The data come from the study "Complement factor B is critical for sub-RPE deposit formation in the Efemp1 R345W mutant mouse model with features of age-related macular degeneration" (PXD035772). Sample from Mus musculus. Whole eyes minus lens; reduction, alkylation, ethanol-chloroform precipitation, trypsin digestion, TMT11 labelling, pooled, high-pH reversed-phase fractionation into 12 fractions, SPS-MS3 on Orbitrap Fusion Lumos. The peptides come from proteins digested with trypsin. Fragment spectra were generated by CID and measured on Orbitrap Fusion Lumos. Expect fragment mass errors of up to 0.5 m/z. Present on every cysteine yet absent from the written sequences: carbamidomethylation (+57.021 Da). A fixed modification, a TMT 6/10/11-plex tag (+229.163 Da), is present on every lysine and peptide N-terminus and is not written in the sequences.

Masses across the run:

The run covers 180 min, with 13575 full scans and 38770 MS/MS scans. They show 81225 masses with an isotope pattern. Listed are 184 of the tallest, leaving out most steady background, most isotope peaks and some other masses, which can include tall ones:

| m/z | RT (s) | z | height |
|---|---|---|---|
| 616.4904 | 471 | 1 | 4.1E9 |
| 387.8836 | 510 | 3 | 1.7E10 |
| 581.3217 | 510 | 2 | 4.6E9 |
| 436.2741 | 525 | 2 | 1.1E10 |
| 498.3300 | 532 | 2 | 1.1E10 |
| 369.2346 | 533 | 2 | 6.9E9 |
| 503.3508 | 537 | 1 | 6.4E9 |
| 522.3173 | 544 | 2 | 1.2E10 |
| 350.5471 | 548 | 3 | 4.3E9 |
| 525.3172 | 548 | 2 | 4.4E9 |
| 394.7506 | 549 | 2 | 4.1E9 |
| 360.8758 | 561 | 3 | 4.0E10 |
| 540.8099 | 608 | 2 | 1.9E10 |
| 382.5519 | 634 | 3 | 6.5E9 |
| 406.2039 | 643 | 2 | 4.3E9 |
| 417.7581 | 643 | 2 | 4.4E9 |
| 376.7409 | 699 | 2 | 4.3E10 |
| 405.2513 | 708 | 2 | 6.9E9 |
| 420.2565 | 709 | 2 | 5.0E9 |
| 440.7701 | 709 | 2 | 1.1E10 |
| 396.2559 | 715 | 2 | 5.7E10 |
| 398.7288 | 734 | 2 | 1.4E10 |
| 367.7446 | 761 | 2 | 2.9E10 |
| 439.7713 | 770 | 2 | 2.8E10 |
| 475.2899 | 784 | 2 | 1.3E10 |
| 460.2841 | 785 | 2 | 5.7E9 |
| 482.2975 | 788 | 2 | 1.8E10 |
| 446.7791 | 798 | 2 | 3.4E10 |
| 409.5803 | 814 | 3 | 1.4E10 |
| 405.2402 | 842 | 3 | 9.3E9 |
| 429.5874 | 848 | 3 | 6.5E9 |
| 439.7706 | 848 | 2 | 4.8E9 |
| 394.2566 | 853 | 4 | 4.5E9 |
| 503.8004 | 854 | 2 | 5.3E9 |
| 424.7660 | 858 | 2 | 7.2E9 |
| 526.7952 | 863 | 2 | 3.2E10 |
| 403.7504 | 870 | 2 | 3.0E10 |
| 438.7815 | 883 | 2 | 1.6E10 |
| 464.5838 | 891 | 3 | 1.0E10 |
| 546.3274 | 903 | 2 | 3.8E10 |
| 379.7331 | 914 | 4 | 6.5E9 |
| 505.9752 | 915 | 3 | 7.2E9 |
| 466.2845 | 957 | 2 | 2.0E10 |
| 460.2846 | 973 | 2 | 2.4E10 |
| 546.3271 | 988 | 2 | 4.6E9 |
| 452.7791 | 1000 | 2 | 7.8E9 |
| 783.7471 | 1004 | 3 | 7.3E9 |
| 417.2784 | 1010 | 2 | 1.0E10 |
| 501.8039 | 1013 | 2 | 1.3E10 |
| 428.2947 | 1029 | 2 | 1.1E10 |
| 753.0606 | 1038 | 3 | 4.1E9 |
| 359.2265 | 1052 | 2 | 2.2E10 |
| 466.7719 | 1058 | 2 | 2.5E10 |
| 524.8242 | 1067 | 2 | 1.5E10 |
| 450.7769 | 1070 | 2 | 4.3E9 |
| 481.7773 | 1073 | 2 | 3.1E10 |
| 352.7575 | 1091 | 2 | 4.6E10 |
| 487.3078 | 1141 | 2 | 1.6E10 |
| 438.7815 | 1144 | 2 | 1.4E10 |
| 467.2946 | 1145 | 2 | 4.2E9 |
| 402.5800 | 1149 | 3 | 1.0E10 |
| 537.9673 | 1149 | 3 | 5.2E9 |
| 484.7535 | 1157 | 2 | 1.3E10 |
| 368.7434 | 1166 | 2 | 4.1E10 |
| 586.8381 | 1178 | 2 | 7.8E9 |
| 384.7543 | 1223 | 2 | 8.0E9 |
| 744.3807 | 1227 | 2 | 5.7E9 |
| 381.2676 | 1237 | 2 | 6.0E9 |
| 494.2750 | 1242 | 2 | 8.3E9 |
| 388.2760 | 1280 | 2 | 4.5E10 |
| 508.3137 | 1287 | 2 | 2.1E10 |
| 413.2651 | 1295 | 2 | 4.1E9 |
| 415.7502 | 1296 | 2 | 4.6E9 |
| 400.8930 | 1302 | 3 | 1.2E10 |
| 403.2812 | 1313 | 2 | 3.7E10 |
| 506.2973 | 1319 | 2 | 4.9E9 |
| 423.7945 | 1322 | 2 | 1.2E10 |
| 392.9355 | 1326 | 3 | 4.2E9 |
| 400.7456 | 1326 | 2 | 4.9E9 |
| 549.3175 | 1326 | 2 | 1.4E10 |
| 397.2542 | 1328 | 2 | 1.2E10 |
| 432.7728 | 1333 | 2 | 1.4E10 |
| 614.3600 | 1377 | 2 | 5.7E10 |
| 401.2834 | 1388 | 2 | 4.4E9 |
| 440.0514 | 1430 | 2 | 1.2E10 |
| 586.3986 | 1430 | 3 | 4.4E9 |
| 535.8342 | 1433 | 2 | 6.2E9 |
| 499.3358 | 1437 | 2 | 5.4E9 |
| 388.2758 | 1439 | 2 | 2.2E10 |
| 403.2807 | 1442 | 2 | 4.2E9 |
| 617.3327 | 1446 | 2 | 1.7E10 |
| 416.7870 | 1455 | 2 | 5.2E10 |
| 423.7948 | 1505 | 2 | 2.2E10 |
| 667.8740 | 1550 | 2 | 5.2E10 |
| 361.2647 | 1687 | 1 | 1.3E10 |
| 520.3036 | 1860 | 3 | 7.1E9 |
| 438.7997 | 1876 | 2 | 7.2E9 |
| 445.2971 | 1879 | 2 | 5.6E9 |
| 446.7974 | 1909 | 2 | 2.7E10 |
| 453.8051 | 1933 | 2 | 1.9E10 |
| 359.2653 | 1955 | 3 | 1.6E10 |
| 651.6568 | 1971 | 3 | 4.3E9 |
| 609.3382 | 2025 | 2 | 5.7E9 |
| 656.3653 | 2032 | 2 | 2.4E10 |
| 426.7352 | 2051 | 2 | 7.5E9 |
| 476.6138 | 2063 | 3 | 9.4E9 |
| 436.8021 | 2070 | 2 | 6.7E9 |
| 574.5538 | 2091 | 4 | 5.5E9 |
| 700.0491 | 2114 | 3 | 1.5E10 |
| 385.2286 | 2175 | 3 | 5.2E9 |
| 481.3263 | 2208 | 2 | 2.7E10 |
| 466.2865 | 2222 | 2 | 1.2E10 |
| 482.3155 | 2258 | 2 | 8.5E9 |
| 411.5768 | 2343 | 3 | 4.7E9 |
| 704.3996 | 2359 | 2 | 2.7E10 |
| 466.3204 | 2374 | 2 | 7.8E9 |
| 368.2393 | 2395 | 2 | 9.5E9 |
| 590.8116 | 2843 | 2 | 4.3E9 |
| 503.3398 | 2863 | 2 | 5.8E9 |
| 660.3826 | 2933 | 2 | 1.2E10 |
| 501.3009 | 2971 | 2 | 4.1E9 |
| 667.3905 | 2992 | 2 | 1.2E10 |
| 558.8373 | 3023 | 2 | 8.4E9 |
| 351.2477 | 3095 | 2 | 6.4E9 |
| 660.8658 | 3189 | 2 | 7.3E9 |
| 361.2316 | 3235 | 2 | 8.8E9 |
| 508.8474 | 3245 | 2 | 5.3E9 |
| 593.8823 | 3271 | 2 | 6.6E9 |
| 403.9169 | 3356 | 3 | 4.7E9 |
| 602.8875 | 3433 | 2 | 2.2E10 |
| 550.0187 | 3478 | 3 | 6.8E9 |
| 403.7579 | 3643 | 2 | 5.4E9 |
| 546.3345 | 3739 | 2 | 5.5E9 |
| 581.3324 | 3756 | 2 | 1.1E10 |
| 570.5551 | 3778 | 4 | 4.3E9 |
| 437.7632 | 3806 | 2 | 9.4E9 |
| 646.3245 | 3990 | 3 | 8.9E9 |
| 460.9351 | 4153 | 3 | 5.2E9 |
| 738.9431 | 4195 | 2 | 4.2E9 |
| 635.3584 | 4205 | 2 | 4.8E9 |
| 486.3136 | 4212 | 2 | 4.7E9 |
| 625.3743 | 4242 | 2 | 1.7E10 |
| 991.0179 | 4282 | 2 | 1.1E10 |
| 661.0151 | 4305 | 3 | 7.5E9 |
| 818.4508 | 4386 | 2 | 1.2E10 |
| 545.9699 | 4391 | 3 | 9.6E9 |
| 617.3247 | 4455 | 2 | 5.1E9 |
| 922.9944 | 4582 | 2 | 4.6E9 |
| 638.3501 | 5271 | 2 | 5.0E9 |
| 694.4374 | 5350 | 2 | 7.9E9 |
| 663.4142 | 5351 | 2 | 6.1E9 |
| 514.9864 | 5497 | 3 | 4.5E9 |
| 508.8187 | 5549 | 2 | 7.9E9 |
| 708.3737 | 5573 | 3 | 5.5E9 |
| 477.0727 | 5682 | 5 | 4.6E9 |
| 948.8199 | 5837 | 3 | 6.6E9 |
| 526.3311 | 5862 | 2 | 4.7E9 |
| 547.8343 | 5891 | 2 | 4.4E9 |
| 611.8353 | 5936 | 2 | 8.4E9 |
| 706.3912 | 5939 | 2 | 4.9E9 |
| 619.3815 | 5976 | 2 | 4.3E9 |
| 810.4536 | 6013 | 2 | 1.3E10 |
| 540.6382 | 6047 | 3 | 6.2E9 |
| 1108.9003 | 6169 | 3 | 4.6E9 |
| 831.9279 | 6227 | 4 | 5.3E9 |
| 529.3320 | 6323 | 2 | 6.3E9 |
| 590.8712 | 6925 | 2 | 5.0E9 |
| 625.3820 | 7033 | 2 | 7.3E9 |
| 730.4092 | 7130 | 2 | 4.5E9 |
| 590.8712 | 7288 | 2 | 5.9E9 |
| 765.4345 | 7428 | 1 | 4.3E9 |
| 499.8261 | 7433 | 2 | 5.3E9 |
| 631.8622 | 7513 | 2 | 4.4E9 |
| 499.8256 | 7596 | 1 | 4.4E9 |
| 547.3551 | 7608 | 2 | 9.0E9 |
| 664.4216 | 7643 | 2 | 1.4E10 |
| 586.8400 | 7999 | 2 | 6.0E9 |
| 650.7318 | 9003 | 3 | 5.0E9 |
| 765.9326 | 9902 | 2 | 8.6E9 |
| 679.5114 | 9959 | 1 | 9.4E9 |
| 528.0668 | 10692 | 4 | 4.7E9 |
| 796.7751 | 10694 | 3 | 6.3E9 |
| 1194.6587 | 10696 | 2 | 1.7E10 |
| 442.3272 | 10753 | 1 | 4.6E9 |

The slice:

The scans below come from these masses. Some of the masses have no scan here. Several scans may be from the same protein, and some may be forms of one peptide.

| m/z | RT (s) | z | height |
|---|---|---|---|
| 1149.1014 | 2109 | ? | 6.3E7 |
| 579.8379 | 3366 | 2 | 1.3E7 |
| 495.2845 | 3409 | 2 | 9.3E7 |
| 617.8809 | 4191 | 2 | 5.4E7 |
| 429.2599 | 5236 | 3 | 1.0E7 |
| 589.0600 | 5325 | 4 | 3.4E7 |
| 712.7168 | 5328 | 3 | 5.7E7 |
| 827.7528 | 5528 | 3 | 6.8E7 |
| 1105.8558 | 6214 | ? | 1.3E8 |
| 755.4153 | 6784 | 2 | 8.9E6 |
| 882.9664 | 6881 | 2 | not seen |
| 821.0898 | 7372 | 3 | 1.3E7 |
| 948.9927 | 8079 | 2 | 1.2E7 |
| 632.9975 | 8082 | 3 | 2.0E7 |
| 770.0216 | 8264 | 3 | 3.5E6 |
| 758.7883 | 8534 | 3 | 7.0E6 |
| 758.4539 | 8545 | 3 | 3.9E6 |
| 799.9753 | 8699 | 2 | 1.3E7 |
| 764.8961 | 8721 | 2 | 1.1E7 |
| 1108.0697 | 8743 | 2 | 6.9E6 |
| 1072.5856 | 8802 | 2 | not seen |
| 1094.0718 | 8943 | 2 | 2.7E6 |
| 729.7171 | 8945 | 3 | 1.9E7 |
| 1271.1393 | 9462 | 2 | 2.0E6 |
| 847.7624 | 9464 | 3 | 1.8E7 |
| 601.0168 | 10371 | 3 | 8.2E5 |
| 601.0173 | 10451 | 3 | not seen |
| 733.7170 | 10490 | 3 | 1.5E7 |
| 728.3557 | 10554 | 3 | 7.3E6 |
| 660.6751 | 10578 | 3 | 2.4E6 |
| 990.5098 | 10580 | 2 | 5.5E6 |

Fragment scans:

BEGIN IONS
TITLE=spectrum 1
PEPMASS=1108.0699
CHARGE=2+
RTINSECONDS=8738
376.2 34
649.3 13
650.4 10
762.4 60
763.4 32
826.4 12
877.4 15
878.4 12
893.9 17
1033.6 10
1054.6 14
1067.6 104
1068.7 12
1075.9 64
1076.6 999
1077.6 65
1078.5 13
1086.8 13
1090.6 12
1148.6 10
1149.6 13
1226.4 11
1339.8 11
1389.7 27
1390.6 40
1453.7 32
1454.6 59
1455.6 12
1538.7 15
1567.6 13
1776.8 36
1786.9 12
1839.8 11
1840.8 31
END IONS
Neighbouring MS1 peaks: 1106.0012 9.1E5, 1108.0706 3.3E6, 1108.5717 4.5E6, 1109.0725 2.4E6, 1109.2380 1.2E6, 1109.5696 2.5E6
Sequences that fit:
* VGW[Dioxidation]STM[Oxidation]QASLDLGTDK - 35%
Fragment ions:
m/z 376.2: y_1
m/z 649.3: y_4
m/z 762.4: y_5
m/z 763.4: y_5 13C
m/z 877.4: y_6
m/z 1067.6: b_7
m/z 1068.7: b_7 13C
m/z 1453.7: b_11
m/z 1839.8: b_15

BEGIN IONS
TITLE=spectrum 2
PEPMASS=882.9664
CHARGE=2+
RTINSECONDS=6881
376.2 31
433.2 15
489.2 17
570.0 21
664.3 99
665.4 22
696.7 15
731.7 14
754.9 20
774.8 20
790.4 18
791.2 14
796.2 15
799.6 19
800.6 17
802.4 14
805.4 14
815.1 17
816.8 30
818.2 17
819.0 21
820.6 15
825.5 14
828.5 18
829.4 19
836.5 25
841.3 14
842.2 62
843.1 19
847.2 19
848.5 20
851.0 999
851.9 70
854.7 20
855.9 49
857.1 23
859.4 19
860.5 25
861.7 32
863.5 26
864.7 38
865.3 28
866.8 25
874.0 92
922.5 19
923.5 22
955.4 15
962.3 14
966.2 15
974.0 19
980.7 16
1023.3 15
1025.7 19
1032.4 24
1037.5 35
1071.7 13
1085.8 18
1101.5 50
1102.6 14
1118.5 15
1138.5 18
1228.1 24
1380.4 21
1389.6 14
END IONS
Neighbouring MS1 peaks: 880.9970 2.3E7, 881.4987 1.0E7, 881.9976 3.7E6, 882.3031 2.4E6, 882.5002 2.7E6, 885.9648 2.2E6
Sequences that fit:
* ATFDNM[Oxidation]TSYLK - 50%
* ANNAQNMERMK - 10%
The evidence is split between these peptides.
Fragment ions for the leading candidate:
m/z 376.2: y_1
m/z 664.3: b_4
m/z 665.4: b_4 13C
m/z 874.0: prec-18^2
m/z 1101.5: y_7
m/z 1102.6: y_7 13C

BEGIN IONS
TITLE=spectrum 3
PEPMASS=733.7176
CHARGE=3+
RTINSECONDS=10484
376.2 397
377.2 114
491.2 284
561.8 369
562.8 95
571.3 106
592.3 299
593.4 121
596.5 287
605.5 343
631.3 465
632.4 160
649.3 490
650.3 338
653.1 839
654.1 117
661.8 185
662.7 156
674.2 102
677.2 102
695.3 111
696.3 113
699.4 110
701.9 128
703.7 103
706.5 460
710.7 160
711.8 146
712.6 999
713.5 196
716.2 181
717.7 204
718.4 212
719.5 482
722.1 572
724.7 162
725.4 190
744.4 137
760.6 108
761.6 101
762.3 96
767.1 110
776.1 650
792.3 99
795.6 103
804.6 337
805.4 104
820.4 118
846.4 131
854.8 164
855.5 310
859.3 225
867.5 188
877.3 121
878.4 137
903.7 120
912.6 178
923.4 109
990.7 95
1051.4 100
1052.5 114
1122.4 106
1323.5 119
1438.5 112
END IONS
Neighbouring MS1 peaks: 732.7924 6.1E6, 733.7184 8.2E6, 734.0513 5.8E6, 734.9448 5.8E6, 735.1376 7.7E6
Sequences that fit:
* VGW[Oxidation]STM[Oxidation]QASLDLGTDK - 65%
Fragment ions:
m/z 376.2: y_1
m/z 377.2: y_1 13C
m/z 491.2: y_2
m/z 561.8: b_8^2
m/z 592.3: y_3
m/z 593.4: y_3 13C
m/z 596.5: b_9-18^2
m/z 605.5: b_9^2
m/z 631.3: y_4-18
m/z 632.4: y_4-18 13C
m/z 649.3: y_4
m/z 653.1: b_10-18^2
m/z 661.8: b_10^2
m/z 712.6: y_11^2
m/z 719.5: b_11^2
m/z 744.4: y_5-18
m/z 762.3: y_5
m/z 767.1: b_12-18^2
m/z 776.1: b_12^2
m/z 804.6: b_13^2
m/z 877.3: y_6
m/z 912.6: b_15^2
m/z 923.4: b_6
m/z 990.7: y_7
m/z 1051.4: b_7
m/z 1122.4: b_8

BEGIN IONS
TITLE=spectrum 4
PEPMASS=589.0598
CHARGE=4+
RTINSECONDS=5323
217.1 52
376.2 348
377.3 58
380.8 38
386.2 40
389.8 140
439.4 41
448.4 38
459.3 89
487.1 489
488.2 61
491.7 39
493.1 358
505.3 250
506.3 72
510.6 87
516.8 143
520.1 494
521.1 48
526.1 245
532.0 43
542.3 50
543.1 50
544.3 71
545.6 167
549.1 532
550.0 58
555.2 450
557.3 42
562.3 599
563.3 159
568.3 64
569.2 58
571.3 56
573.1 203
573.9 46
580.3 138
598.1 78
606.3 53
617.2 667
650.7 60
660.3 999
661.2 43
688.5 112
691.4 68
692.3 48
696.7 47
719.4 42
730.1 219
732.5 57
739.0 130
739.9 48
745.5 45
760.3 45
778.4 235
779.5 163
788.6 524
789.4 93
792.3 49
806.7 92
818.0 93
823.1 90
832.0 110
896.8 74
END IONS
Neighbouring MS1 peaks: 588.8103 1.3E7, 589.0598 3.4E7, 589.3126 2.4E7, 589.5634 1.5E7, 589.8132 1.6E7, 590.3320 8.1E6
Sequences that fit:
* RAAETHFGFETVSEGEK - 99%
Fragment ions:
m/z 376.2: y_1
m/z 377.3: y_1 13C
m/z 386.2: b_1
m/z 389.8: y_5^2
m/z 459.3: b_10^3
m/z 493.1: b_11^3
m/z 505.3: y_2
m/z 506.3: y_2 13C
m/z 526.1: b_12^3
m/z 544.3: y_3-18
m/z 555.2: b_13^3
m/z 562.3: y_3
m/z 563.3: y_3 13C
m/z 617.2: b_15^3
m/z 660.3: b_16^3
m/z 688.5: b_10^2
m/z 691.4: y_4
m/z 730.1: y_11^2 or b_11-18^2
m/z 739.0: b_11^2
m/z 760.3: y_5-18
m/z 778.4: y_5
m/z 788.6: b_12^2
m/z 823.1: b_13-18^2
m/z 832.0: b_13^2

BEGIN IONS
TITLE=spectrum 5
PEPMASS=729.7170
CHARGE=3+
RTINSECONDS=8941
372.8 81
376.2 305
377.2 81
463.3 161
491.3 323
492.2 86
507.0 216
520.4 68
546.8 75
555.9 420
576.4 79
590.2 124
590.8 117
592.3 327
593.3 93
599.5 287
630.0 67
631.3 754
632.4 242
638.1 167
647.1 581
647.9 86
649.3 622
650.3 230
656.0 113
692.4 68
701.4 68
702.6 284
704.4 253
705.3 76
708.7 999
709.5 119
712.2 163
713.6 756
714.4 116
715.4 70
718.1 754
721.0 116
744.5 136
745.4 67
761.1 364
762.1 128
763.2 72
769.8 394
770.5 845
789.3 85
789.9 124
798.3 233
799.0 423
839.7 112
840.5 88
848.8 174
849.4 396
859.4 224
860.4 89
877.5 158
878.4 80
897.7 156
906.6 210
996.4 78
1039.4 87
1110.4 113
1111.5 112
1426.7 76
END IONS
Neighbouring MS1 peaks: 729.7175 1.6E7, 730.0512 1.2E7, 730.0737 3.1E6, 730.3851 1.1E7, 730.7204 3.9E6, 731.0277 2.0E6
Sequences that fit:
* VGW[Trp->Kynurenin]STM[Oxidation]QASLDLGTDK - 85%
Fragment ions:
m/z 376.2: y_1
m/z 377.2: y_1 13C
m/z 491.3: y_2
m/z 492.2: y_2 13C
m/z 520.4: b_7^2
m/z 546.8: b_8-18^2
m/z 555.9: b_8^2
m/z 576.4: b_3
m/z 592.3: y_3
m/z 593.3: y_3 13C
m/z 599.5: b_9^2
m/z 630.0: y_10-18^2
m/z 647.1: b_10-18^2
m/z 649.3: y_4
m/z 650.3: y_4 13C
m/z 656.0: b_10^2
m/z 704.4: b_11-18^2
m/z 712.2: y_11^2
m/z 713.6: b_11^2
m/z 744.5: y_5-18
m/z 761.1: b_12-18^2
m/z 769.8: b_12^2
m/z 798.3: b_13^2
m/z 848.8: b_14^2
m/z 859.4: y_6-18
m/z 860.4: y_6-18 13C
m/z 877.5: y_6
m/z 878.4: y_6 13C
m/z 897.7: b_15-18^2
m/z 906.6: b_15^2
m/z 1039.4: b_7
m/z 1110.4: b_8

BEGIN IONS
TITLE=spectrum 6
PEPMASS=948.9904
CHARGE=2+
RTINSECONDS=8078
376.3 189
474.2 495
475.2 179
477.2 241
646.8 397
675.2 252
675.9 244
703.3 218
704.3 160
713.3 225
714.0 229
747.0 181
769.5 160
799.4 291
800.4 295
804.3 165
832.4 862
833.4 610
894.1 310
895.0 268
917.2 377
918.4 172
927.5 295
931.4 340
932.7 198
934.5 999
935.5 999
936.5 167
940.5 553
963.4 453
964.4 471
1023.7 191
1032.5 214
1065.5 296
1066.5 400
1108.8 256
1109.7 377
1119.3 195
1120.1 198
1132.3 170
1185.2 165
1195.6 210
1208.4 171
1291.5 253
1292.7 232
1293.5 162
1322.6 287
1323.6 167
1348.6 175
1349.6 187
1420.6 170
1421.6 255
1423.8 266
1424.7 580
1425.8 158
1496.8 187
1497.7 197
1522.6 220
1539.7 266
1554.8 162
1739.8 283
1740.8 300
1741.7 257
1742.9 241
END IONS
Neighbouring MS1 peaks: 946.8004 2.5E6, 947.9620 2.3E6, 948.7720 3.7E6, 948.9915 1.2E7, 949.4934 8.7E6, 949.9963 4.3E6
Sequences that fit:
* EDTQEMPFNVTK - 99%
Fragment ions:
m/z 376.3: y_1
m/z 474.2: b_2
m/z 475.2: b_2 13C
m/z 477.2: y_2
m/z 703.3: b_4
m/z 804.3: a_5
m/z 832.4: b_5
m/z 934.5: y_6
m/z 963.4: b_6
m/z 1065.5: y_7
m/z 1322.6: y_9
m/z 1323.6: y_9 13C
m/z 1420.6: b_10
m/z 1423.8: y_10

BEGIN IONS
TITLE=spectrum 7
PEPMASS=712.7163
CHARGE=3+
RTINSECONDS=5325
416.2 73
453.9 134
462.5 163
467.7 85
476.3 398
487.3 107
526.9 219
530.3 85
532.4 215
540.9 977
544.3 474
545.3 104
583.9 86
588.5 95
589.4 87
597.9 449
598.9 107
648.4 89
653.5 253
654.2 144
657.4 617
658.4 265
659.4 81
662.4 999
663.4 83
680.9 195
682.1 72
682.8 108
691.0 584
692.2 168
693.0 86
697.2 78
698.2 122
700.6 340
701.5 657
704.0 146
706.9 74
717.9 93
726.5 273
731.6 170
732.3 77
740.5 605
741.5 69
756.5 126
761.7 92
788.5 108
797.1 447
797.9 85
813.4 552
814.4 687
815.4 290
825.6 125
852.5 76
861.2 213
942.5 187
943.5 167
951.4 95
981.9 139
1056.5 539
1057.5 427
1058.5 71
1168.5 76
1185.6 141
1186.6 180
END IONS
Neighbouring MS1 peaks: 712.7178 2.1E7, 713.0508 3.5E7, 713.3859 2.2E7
Sequences that fit:
* QATGINHENEGVLGAIQR - 99%
Fragment ions:
m/z 416.2: y_3
m/z 476.3: b_7^2
m/z 487.3: y_4
m/z 530.3: b_3
m/z 540.9: b_8^2
m/z 544.3: y_5
m/z 545.3: y_5 13C
m/z 597.9: b_9^2
m/z 657.4: y_6
m/z 658.4: y_6 13C
m/z 662.4: b_10^2
m/z 691.0: b_11^2
m/z 706.9: prec-18^3
m/z 740.5: b_12^2
m/z 756.5: y_7
m/z 797.1: b_13^2
m/z 813.4: y_8
m/z 814.4: b_6
m/z 815.4: b_6 13C
m/z 825.6: b_14^2
m/z 861.2: b_15^2
m/z 942.5: y_9
m/z 951.4: b_7
m/z 981.9: b_17^2
m/z 1056.5: y_10
m/z 1057.5: y_10 13C
m/z 1168.5: y_11-17
m/z 1185.6: y_11

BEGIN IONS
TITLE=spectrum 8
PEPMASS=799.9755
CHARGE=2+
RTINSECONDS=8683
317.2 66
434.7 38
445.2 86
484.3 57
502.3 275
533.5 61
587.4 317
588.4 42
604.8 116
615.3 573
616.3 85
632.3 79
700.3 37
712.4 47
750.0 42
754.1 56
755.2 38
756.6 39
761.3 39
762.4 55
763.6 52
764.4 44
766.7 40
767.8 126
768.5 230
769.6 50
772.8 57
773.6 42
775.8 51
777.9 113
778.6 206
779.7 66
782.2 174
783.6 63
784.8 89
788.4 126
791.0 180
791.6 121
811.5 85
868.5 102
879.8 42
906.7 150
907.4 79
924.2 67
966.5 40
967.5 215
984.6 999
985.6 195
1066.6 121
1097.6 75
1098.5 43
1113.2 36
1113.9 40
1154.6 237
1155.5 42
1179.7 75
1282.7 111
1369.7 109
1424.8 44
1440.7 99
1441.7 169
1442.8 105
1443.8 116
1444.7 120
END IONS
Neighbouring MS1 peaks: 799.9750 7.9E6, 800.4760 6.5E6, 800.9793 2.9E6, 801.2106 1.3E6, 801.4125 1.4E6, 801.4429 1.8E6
Sequences that fit:
* SQGLPVGVVLTSGR - 99%
Fragment ions:
m/z 317.2: b_1
m/z 445.2: b_2
m/z 484.3: b_3-18
m/z 502.3: b_3
m/z 587.4: a_4
m/z 615.3: b_4
m/z 616.3: b_4 13C
m/z 632.3: y_6
m/z 712.4: b_5
m/z 788.4: y_8
m/z 791.0: prec-18^2
m/z 811.5: b_6
m/z 868.5: b_7
m/z 966.5: y_10-18
m/z 967.5: b_8
m/z 984.6: y_10
m/z 985.6: y_10 13C
m/z 1066.6: b_9
m/z 1097.6: y_11
m/z 1098.5: y_11 13C
m/z 1154.6: y_12
m/z 1155.5: y_12 13C
m/z 1179.7: b_10
m/z 1282.7: y_13
m/z 1424.8: b_13

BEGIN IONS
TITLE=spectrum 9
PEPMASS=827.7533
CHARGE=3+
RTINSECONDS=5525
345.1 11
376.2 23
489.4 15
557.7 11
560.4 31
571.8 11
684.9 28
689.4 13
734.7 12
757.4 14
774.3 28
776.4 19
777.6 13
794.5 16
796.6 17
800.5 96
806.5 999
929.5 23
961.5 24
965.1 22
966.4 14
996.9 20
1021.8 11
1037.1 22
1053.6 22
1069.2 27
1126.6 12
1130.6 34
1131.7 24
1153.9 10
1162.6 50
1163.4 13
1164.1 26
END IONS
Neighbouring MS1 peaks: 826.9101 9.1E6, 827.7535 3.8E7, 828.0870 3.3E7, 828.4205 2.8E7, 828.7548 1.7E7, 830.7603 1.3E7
Sequences that fit:
* DNTRPGANSPEM[Oxidation]W[Trp->Kynurenin]SEAIK - 75%
* DNTRP[Oxidation]GANSPEMW[Trp->Kynurenin]SEAIK - 10%
The site of the modification is ambiguous.
Fragment ions for the leading candidate:
m/z 376.2: y_1
m/z 560.4: y_3
m/z 684.9: b_11^2
m/z 806.5: y_12^2
m/z 996.9: b_16^2
m/z 1053.6: b_17^2
m/z 1069.2: y_17^2

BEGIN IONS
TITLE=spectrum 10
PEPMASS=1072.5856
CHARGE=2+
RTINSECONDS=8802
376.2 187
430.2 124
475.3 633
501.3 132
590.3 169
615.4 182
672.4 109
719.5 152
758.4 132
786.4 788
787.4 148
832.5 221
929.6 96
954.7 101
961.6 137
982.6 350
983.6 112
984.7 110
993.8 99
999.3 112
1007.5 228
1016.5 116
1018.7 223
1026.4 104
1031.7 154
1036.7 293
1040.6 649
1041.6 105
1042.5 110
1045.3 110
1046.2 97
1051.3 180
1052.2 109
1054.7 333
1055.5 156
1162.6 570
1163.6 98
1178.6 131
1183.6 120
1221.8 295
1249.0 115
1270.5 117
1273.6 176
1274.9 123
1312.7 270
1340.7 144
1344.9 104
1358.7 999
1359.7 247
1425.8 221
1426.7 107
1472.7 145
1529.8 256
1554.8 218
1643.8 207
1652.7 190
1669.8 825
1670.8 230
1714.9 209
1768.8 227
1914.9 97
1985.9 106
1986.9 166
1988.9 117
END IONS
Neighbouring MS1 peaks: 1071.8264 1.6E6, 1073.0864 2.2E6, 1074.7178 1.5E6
Sequences that fit:
* SIANGNPVSNELEDVK - 99%
Fragment ions:
m/z 376.2: y_1
m/z 430.2: b_2
m/z 475.3: y_2
m/z 501.3: b_3
m/z 590.3: y_3
m/z 615.4: b_4
m/z 672.4: b_5
m/z 719.5: y_4
m/z 758.4: a_6
m/z 786.4: b_6
m/z 787.4: b_6 13C
m/z 832.5: y_5
m/z 961.6: y_6
m/z 982.6: b_8
m/z 983.6: b_8 13C
m/z 1162.6: y_8
m/z 1163.6: y_8 13C
m/z 1183.6: b_10
m/z 1312.7: b_11
m/z 1340.7: y_10-18
m/z 1358.7: y_10
m/z 1359.7: y_10 13C
m/z 1425.8: b_12
m/z 1426.7: b_12 13C
m/z 1472.7: y_11
m/z 1529.8: y_12
m/z 1554.8: b_13
m/z 1643.8: y_13
m/z 1652.7: b_14-17
m/z 1669.8: b_14
m/z 1670.8: b_14 13C
m/z 1714.9: y_14
m/z 1768.8: b_15

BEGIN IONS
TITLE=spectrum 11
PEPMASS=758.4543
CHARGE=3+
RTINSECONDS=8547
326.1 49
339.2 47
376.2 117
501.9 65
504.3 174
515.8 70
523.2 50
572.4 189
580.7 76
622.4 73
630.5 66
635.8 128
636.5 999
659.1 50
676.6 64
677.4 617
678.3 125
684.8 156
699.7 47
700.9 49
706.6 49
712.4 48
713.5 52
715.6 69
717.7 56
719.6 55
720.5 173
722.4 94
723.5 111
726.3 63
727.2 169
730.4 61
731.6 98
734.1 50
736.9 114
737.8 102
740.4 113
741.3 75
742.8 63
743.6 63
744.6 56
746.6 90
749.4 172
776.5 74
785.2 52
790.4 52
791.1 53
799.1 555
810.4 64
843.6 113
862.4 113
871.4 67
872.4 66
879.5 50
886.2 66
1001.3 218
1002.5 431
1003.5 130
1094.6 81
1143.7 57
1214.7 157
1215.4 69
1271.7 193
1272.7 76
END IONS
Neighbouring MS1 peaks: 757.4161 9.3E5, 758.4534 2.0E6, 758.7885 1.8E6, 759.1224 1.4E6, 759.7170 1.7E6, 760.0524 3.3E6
Sequences that fit:
* KVETNLQPEVPGFK - 99%
Fragment ions:
m/z 339.2: y_4^2
m/z 376.2: y_1
m/z 501.9: y_7^2
m/z 515.8: b_5^2
m/z 523.2: y_2
m/z 572.4: b_6^2
m/z 622.4: y_9^2
m/z 636.5: b_7^2
m/z 677.4: y_4
m/z 678.3: y_4 13C
m/z 684.8: b_8^2
m/z 740.4: b_9-18^2
m/z 749.4: b_9^2
m/z 776.5: y_5
m/z 799.1: b_10^2
m/z 1002.5: y_7
m/z 1003.5: y_7 13C
m/z 1143.7: b_6
m/z 1271.7: b_7
m/z 1272.7: b_7 13C

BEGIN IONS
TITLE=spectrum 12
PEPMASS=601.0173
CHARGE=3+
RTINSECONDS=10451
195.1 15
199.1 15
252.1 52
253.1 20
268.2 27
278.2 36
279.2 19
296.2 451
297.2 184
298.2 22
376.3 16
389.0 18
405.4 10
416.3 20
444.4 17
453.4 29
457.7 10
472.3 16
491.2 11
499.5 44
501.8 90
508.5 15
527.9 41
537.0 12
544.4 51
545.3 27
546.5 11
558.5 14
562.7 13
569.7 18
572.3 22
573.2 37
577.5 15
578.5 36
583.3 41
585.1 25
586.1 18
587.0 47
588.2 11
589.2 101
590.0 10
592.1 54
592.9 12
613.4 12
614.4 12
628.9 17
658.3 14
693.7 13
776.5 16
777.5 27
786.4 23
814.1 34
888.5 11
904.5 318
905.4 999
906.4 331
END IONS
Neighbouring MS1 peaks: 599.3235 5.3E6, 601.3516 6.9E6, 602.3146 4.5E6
Sequences that fit:
* LQGLSVSTGALEQIR - 90%
Fragment ions:
m/z 416.3: y_3
m/z 453.4: b_2-18
m/z 499.5: b_8-18^2
m/z 527.9: b_9-18^2
m/z 786.4: y_7
m/z 814.1: b_14^2

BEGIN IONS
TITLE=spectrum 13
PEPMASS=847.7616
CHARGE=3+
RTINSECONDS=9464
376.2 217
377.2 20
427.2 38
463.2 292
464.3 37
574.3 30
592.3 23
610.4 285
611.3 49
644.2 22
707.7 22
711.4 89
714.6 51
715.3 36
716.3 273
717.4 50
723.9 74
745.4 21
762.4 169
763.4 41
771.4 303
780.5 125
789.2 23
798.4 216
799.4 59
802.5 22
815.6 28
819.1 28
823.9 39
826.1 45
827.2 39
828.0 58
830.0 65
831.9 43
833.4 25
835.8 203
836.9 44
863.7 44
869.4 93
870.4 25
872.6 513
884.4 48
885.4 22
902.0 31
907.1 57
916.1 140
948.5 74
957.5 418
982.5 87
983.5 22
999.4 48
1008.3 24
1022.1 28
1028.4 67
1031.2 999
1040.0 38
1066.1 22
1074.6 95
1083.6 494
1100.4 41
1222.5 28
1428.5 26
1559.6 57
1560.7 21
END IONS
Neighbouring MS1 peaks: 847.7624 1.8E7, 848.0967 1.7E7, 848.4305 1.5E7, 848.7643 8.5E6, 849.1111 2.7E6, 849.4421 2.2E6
Sequences that fit:
* GEDGQPADTGSDSILASTFSK - 99%
Fragment ions:
m/z 376.2: y_1
m/z 377.2: y_1 13C
m/z 463.2: y_2
m/z 464.3: y_2 13C
m/z 610.4: y_3
m/z 611.3: y_3 13C
m/z 711.4: y_4
m/z 716.3: b_5
m/z 717.4: b_5 13C
m/z 723.9: b_13^2
m/z 771.4: b_14-18^2
m/z 780.5: b_14^2 or y_5-18
m/z 798.4: y_5
m/z 799.4: y_5 13C
m/z 869.4: y_6
m/z 870.4: y_6 13C
m/z 872.6: b_16^2
m/z 884.4: b_7
m/z 885.4: b_7 13C
m/z 916.1: b_17^2
m/z 957.5: b_18-18^2
m/z 982.5: y_7
m/z 983.5: y_7 13C
m/z 999.4: b_8
m/z 1031.2: b_19-18^2
m/z 1040.0: b_19^2
m/z 1074.6: b_20-18^2
m/z 1083.6: b_20^2
m/z 1100.4: b_9
m/z 1428.5: b_13-18
m/z 1559.6: b_14
m/z 1560.7: b_14 13C

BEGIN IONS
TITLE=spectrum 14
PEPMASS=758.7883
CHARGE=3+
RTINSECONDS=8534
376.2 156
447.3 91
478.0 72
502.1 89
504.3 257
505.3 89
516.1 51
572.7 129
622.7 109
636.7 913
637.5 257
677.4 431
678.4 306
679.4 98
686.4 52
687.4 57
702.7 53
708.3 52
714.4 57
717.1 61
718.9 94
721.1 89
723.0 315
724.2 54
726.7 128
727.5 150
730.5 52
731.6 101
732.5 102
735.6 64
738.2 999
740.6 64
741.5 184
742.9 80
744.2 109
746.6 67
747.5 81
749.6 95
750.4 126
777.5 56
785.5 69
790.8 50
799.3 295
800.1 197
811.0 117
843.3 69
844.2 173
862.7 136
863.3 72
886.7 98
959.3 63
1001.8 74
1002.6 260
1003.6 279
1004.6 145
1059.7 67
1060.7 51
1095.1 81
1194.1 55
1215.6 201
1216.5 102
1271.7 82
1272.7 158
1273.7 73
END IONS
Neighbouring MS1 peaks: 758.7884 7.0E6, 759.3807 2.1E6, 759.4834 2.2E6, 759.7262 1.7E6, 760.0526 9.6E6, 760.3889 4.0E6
Sequences that fit:
* KVETNLQPEVPGFK via the M+1 peak - 99%
Fragment ions:
m/z 376.2: y_1
m/z 502.1: y_7^2
m/z 516.1: b_5^2
m/z 572.7: b_6^2
m/z 622.7: y_9^2
m/z 636.7: b_7^2
m/z 677.4: y_4
m/z 686.4: b_2
m/z 721.1: y_11-18^2
m/z 749.6: b_9^2
m/z 785.5: y_12-18^2
m/z 799.3: b_10^2
m/z 844.2: y_13^2
m/z 1002.6: y_7
m/z 1271.7: b_7

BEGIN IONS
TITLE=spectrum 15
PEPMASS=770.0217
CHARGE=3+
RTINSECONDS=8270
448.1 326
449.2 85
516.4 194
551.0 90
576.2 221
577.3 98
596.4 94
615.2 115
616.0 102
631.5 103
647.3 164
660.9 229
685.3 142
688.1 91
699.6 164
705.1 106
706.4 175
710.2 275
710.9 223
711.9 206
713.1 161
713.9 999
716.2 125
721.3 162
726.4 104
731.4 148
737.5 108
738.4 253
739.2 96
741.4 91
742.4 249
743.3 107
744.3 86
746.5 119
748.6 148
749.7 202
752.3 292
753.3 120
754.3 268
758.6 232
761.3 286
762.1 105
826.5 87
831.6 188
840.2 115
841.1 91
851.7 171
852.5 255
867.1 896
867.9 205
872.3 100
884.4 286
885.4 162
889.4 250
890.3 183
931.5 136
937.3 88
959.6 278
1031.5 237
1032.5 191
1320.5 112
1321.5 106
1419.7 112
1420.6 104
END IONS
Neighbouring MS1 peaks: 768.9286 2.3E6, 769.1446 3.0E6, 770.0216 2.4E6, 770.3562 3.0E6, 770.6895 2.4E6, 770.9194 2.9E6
Sequences that fit:
* ADTGFYFCEVQNAQGSER - 99%
Fragment ions:
m/z 448.1: y_4
m/z 449.2: y_4 13C
m/z 576.2: y_5
m/z 577.3: y_5 13C
m/z 647.3: y_6
m/z 660.9: b_9^2
m/z 713.1: y_12^2
m/z 721.3: b_5
m/z 761.3: y_7
m/z 831.6: b_12^2
m/z 867.1: b_13^2
m/z 884.4: b_6
m/z 885.4: b_6 13C
m/z 889.4: y_8
m/z 890.3: y_8 13C
m/z 959.6: b_15^2
m/z 1031.5: b_7
m/z 1032.5: b_7 13C
m/z 1320.5: b_9
m/z 1321.5: b_9 13C
m/z 1419.7: b_10
m/z 1420.6: b_10 13C

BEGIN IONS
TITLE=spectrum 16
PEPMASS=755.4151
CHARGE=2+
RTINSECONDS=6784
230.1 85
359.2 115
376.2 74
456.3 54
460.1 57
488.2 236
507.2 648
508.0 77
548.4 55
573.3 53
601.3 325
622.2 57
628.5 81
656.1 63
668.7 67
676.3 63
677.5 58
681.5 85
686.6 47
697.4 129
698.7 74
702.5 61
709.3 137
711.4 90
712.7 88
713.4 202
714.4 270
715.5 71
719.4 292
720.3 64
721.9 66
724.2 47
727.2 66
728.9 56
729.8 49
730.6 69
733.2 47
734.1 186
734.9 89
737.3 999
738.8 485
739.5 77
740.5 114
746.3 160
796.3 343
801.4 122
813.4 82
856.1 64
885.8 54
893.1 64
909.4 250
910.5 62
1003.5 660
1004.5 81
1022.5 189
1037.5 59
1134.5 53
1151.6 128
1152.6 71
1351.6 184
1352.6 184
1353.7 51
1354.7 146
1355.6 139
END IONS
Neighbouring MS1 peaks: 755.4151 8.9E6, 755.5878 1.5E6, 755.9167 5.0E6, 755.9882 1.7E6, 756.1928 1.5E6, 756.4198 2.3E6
Sequences that fit:
* EELLSSDMK - 99%
Fragment ions:
m/z 359.2: b_1
m/z 376.2: y_1
m/z 460.1: a_2
m/z 488.2: b_2
m/z 507.2: y_2
m/z 573.3: a_3
m/z 601.3: b_3
m/z 622.2: y_3
m/z 709.3: y_4
m/z 714.4: b_4
m/z 715.5: b_4 13C
m/z 746.3: prec-18^2
m/z 796.3: y_5
m/z 801.4: b_5
m/z 909.4: y_6
m/z 910.5: y_6 13C
m/z 1003.5: b_7
m/z 1022.5: y_7
m/z 1151.6: y_8
m/z 1152.6: y_8 13C

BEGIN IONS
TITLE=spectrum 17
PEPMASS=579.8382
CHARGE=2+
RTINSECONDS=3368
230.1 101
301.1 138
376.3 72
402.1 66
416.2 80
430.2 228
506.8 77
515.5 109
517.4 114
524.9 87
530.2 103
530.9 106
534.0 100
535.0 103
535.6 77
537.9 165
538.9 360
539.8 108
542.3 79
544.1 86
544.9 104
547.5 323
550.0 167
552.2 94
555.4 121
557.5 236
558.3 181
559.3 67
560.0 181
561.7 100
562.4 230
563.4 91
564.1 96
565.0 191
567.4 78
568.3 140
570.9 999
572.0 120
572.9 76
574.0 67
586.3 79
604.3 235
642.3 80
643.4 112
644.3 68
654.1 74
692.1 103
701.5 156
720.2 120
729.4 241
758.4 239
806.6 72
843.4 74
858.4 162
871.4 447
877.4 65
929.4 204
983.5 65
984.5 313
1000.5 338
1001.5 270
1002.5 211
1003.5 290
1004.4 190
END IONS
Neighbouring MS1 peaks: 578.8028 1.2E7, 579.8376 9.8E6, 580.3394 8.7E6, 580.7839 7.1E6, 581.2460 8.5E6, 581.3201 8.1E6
Sequences that fit:
* AESSPGLLR - 99%
Fragment ions:
m/z 301.1: b_1
m/z 402.1: a_2
m/z 430.2: b_2
m/z 555.4: y_5
m/z 570.9: prec-18^2
m/z 586.3: b_4-18
m/z 604.3: b_4
m/z 642.3: y_6
m/z 729.4: y_7
m/z 758.4: b_6
m/z 843.4: a_7
m/z 858.4: y_8
m/z 871.4: b_7
m/z 984.5: b_8

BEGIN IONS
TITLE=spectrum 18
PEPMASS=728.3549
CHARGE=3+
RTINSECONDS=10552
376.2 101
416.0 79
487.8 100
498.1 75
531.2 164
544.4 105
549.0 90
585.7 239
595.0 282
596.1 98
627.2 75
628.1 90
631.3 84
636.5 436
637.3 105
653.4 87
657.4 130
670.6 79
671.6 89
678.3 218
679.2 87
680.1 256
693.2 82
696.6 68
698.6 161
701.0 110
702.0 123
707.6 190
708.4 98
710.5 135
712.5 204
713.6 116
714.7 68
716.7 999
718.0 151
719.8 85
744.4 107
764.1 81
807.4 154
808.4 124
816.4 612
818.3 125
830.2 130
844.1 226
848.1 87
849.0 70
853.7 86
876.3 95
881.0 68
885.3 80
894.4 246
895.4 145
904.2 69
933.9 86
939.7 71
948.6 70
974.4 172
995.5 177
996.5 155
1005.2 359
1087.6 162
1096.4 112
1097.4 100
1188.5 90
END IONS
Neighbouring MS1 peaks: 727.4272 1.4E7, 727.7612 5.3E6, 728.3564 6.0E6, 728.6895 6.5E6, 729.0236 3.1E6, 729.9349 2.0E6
Sequences that fit:
* CQLLDDLTTSEM[Oxidation]DQLR - 99%
Fragment ions:
m/z 498.1: y_8^2
m/z 531.2: y_4
m/z 549.0: y_9^2
m/z 595.0: b_8^2
m/z 631.3: b_3
m/z 636.5: b_9-18^2
m/z 678.3: y_5
m/z 679.2: y_5 13C
m/z 744.4: b_4
m/z 807.4: y_6
m/z 876.3: y_7-18
m/z 894.4: y_7
m/z 895.4: y_7 13C
m/z 939.7: b_14-18^2
m/z 948.6: b_14^2
m/z 974.4: b_6
m/z 995.5: y_8
m/z 1005.2: b_15^2
m/z 1087.6: b_7
m/z 1096.4: y_9
m/z 1188.5: b_8

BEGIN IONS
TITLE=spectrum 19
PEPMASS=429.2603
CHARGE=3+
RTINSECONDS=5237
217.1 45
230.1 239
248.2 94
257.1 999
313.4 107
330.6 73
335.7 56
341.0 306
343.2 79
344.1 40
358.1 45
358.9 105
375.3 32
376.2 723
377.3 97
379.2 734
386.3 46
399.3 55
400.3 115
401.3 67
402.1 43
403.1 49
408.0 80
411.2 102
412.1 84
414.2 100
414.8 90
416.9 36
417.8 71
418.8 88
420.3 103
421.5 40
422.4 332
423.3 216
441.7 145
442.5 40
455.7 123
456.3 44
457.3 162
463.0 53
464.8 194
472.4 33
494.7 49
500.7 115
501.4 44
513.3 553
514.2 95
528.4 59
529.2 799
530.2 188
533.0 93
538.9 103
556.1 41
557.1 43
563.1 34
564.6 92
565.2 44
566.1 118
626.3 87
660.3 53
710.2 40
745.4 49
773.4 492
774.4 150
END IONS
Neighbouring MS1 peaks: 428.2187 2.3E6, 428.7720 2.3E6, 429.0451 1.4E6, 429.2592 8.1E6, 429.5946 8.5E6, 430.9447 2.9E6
Sequences that fit:
* LGEPFHK - 99%
Fragment ions:
m/z 257.1: y_2^2
m/z 343.2: b_1
m/z 376.2: y_1
m/z 377.3: y_1 13C
m/z 379.2: y_4^2
m/z 400.3: b_2
m/z 455.7: b_6^2
m/z 472.4: y_6^2
m/z 501.4: a_3
m/z 513.3: y_2
m/z 514.2: y_2 13C
m/z 529.2: b_3
m/z 530.2: b_3 13C
m/z 626.3: b_4
m/z 660.3: y_3
m/z 773.4: b_5
m/z 774.4: b_5 13C

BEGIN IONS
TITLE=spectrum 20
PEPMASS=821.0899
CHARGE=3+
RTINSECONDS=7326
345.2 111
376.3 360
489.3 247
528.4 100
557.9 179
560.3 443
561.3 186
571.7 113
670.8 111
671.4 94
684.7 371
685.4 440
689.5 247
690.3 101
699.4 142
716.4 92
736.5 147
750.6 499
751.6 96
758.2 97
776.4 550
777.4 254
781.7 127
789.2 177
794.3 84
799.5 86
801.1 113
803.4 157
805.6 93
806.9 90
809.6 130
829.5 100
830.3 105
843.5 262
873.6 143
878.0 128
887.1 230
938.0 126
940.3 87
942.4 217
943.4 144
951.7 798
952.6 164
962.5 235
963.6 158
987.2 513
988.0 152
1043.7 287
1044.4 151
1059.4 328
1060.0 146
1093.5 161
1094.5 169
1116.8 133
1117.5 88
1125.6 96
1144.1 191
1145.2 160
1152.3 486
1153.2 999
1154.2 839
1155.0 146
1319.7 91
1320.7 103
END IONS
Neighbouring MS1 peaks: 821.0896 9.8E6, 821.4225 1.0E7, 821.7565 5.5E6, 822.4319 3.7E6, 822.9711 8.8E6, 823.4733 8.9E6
Sequences that fit:
* DNTRPGANSPEMWSEAIK - 99%
Fragment ions:
m/z 345.2: b_1
m/z 376.3: y_1
m/z 489.3: y_2
m/z 528.4: b_8^2
m/z 560.3: y_3
m/z 561.3: y_3 13C
m/z 571.7: b_9^2
m/z 671.4: y_4-18
m/z 684.7: b_11^2
m/z 689.5: y_4
m/z 690.3: y_4 13C
m/z 716.4: b_4
m/z 750.6: b_12^2
m/z 776.4: y_5
m/z 777.4: y_5 13C
m/z 843.5: b_13^2
m/z 873.6: y_14^2
m/z 878.0: b_14-18^2
m/z 887.1: b_14^2
m/z 942.4: b_15-18^2 or y_15-18^2
m/z 951.7: y_15^2 or b_15^2
m/z 962.5: y_6
m/z 963.6: y_6 13C
m/z 987.2: b_16^2
m/z 1043.7: b_17^2
m/z 1059.4: y_17^2
m/z 1093.5: y_7
m/z 1319.7: y_9

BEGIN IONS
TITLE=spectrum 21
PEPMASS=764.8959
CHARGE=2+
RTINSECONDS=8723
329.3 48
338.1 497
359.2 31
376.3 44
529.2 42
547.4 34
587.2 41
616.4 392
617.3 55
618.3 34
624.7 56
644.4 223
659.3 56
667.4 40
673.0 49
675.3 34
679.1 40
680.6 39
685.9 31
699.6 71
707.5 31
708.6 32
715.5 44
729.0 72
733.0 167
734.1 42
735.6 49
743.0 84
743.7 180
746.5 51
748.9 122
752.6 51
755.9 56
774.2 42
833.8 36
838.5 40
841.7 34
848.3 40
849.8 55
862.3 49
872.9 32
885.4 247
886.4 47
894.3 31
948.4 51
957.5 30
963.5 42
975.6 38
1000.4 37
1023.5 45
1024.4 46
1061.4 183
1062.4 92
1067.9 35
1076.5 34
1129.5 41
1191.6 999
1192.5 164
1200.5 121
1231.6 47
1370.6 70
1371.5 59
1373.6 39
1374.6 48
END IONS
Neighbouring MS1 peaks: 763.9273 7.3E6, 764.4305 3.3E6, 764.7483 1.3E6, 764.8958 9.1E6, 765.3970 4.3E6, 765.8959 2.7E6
Sequences that fit:
* VAEDAFTLDYR - 99%
Fragment ions:
m/z 329.3: b_1
m/z 338.1: y_2
m/z 529.2: b_3
m/z 616.4: a_4
m/z 644.4: b_4
m/z 667.4: y_5
m/z 715.5: b_5
m/z 755.9: prec-18^2
m/z 862.3: b_6
m/z 885.4: y_7
m/z 886.4: y_7 13C
m/z 963.5: b_7
m/z 1000.4: y_8
m/z 1076.5: b_8
m/z 1129.5: y_9
m/z 1191.6: b_9
m/z 1192.5: b_9 13C
m/z 1200.5: y_10

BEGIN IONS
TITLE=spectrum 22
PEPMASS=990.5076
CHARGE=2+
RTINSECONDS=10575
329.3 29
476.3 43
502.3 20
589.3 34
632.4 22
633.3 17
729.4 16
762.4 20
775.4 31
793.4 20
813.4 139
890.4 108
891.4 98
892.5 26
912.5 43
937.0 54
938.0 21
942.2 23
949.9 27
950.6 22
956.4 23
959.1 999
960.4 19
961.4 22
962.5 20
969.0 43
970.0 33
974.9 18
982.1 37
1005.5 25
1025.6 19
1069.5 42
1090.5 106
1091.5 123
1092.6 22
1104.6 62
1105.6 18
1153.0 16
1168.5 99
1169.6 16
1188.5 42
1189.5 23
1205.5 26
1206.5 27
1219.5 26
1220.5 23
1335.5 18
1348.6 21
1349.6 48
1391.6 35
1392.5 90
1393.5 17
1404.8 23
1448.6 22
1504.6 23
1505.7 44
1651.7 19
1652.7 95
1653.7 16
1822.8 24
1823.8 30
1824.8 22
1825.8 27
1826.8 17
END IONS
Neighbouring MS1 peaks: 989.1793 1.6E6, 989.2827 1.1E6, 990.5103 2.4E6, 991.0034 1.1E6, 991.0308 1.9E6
Sequences that fit:
* VFLGEDAEEEVGTLSR - 90%
Fragment ions:
m/z 329.3: b_1
m/z 589.3: b_3
m/z 632.4: y_6
m/z 775.4: b_5
m/z 890.4: y_8 or b_6
m/z 961.4: b_7
m/z 1090.5: y_10 or b_8
m/z 1188.5: y_11-17
m/z 1189.5: y_11-17 13C
m/z 1205.5: y_11
m/z 1219.5: b_9
m/z 1220.5: b_9 13C
m/z 1348.6: b_10
m/z 1391.6: y_13
m/z 1651.7: y_15

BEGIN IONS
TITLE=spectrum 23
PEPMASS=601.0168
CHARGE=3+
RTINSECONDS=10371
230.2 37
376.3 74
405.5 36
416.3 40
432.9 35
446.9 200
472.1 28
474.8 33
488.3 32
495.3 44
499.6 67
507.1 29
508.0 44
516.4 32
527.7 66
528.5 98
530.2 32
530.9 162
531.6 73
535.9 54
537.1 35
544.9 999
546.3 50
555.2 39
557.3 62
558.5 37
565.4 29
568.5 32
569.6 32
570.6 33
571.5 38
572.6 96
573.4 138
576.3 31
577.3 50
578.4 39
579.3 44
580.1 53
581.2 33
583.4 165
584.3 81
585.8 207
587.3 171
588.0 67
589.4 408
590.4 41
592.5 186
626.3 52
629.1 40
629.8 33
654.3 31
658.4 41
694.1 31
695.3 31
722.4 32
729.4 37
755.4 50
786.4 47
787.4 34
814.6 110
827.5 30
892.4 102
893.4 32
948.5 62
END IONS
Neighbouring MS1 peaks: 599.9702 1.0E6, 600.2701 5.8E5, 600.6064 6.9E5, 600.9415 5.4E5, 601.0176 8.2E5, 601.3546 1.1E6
Sequences that fit:
* LQGLSVSTGALEQIR - 98%
Fragment ions:
m/z 416.3: y_3
m/z 572.6: b_10^2
m/z 658.4: y_5
m/z 729.4: y_6
m/z 786.4: y_7
m/z 827.5: b_6

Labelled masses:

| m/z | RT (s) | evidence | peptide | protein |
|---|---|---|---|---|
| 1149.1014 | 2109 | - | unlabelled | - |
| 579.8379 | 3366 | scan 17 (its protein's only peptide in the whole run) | AESSPGLLR | Rai1 (rests on one peptide) |
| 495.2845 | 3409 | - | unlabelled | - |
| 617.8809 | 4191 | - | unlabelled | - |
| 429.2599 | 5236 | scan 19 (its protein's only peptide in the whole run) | LGEPFHK | Plxna4 (rests on one peptide) |
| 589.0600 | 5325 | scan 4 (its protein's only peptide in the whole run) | RAAETHFGFETVSEGEK | Coq5 (rests on one peptide) |
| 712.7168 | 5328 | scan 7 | QATGINHENEGVLGAIQR | Lama3 |
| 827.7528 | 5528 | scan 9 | DNTRPGANSPEM[Oxidation]W[Trp->Kynurenin]SEAIK (site uncertain) | Ddx1 |
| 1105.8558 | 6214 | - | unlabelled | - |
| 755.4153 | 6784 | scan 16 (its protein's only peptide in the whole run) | EELLSSDMK | Riox2 (rests on one peptide) |
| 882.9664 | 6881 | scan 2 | ATFDNM[Oxidation]TSYLK (uncertain) | Wdr4, if the peptide is right |
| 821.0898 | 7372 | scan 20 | DNTRPGANSPEMWSEAIK | Ddx1 |
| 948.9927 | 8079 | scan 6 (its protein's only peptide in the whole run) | EDTQEMPFNVTK | Serpinb6b (rests on one peptide) |
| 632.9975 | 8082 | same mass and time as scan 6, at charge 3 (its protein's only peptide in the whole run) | EDTQEMPFNVTK | Serpinb6b (rests on one peptide) |
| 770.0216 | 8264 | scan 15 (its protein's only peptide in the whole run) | ADTGFYFCEVQNAQGSER | Siglec1 (rests on one peptide) |
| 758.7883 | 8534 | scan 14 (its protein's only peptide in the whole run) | KVETNLQPEVPGFK via the M+1 peak | Nol11 (rests on one peptide) |
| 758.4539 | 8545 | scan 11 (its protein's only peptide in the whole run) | KVETNLQPEVPGFK | Nol11 (rests on one peptide) |
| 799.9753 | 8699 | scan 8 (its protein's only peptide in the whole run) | SQGLPVGVVLTSGR | Gucy2f (rests on one peptide) |
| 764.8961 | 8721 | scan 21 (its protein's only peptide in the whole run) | VAEDAFTLDYR | Tulp1 (rests on one peptide) |
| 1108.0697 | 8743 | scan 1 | VGW[Dioxidation]STM[Oxidation]QASLDLGTDK (only a guess) | Ddx1, if the peptide is right |
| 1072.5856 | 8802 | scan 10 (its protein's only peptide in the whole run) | SIANGNPVSNELEDVK | Slc24a4 (or a close relative) (rests on one peptide) |
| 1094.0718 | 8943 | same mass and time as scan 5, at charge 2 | VGW[Trp->Kynurenin]STM[Oxidation]QASLDLGTDK | Ddx1 |
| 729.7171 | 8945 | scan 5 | VGW[Trp->Kynurenin]STM[Oxidation]QASLDLGTDK | Ddx1 |
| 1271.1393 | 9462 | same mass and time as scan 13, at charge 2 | GEDGQPADTGSDSILASTFSK | Wdr4 |
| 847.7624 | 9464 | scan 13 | GEDGQPADTGSDSILASTFSK | Wdr4 |
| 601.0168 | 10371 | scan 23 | LQGLSVSTGALEQIR | Lama3 |
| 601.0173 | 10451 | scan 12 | LQGLSVSTGALEQIR | Lama3 |
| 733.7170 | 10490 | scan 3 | VGW[Oxidation]STM[Oxidation]QASLDLGTDK (uncertain) | Ddx1, if the peptide is right |
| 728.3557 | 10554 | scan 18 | CQLLDDLTTSEM[Oxidation]DQLR | Usp24 |
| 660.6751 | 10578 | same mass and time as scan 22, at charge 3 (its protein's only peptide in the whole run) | VFLGEDAEEEVGTLSR | Rbl2 (rests on one peptide) |
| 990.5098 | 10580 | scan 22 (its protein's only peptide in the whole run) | VFLGEDAEEEVGTLSR | Rbl2 (rests on one peptide) |

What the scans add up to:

- Scans 5, 9 and 20: 2 peptides of ATP-dependent RNA helicase DDX1 (Ddx1, Q91VR5). These scans cover residues 147-162 and 473-490 of its 740 residues. Scans 1 and 3 may belong here too.
- Scans 7, 12 and 23: 2 peptides of Laminin subunit alpha-3 (Lama3, Q61789). These scans cover residues 1844-1858 and 2048-2065 of its 3330 residues.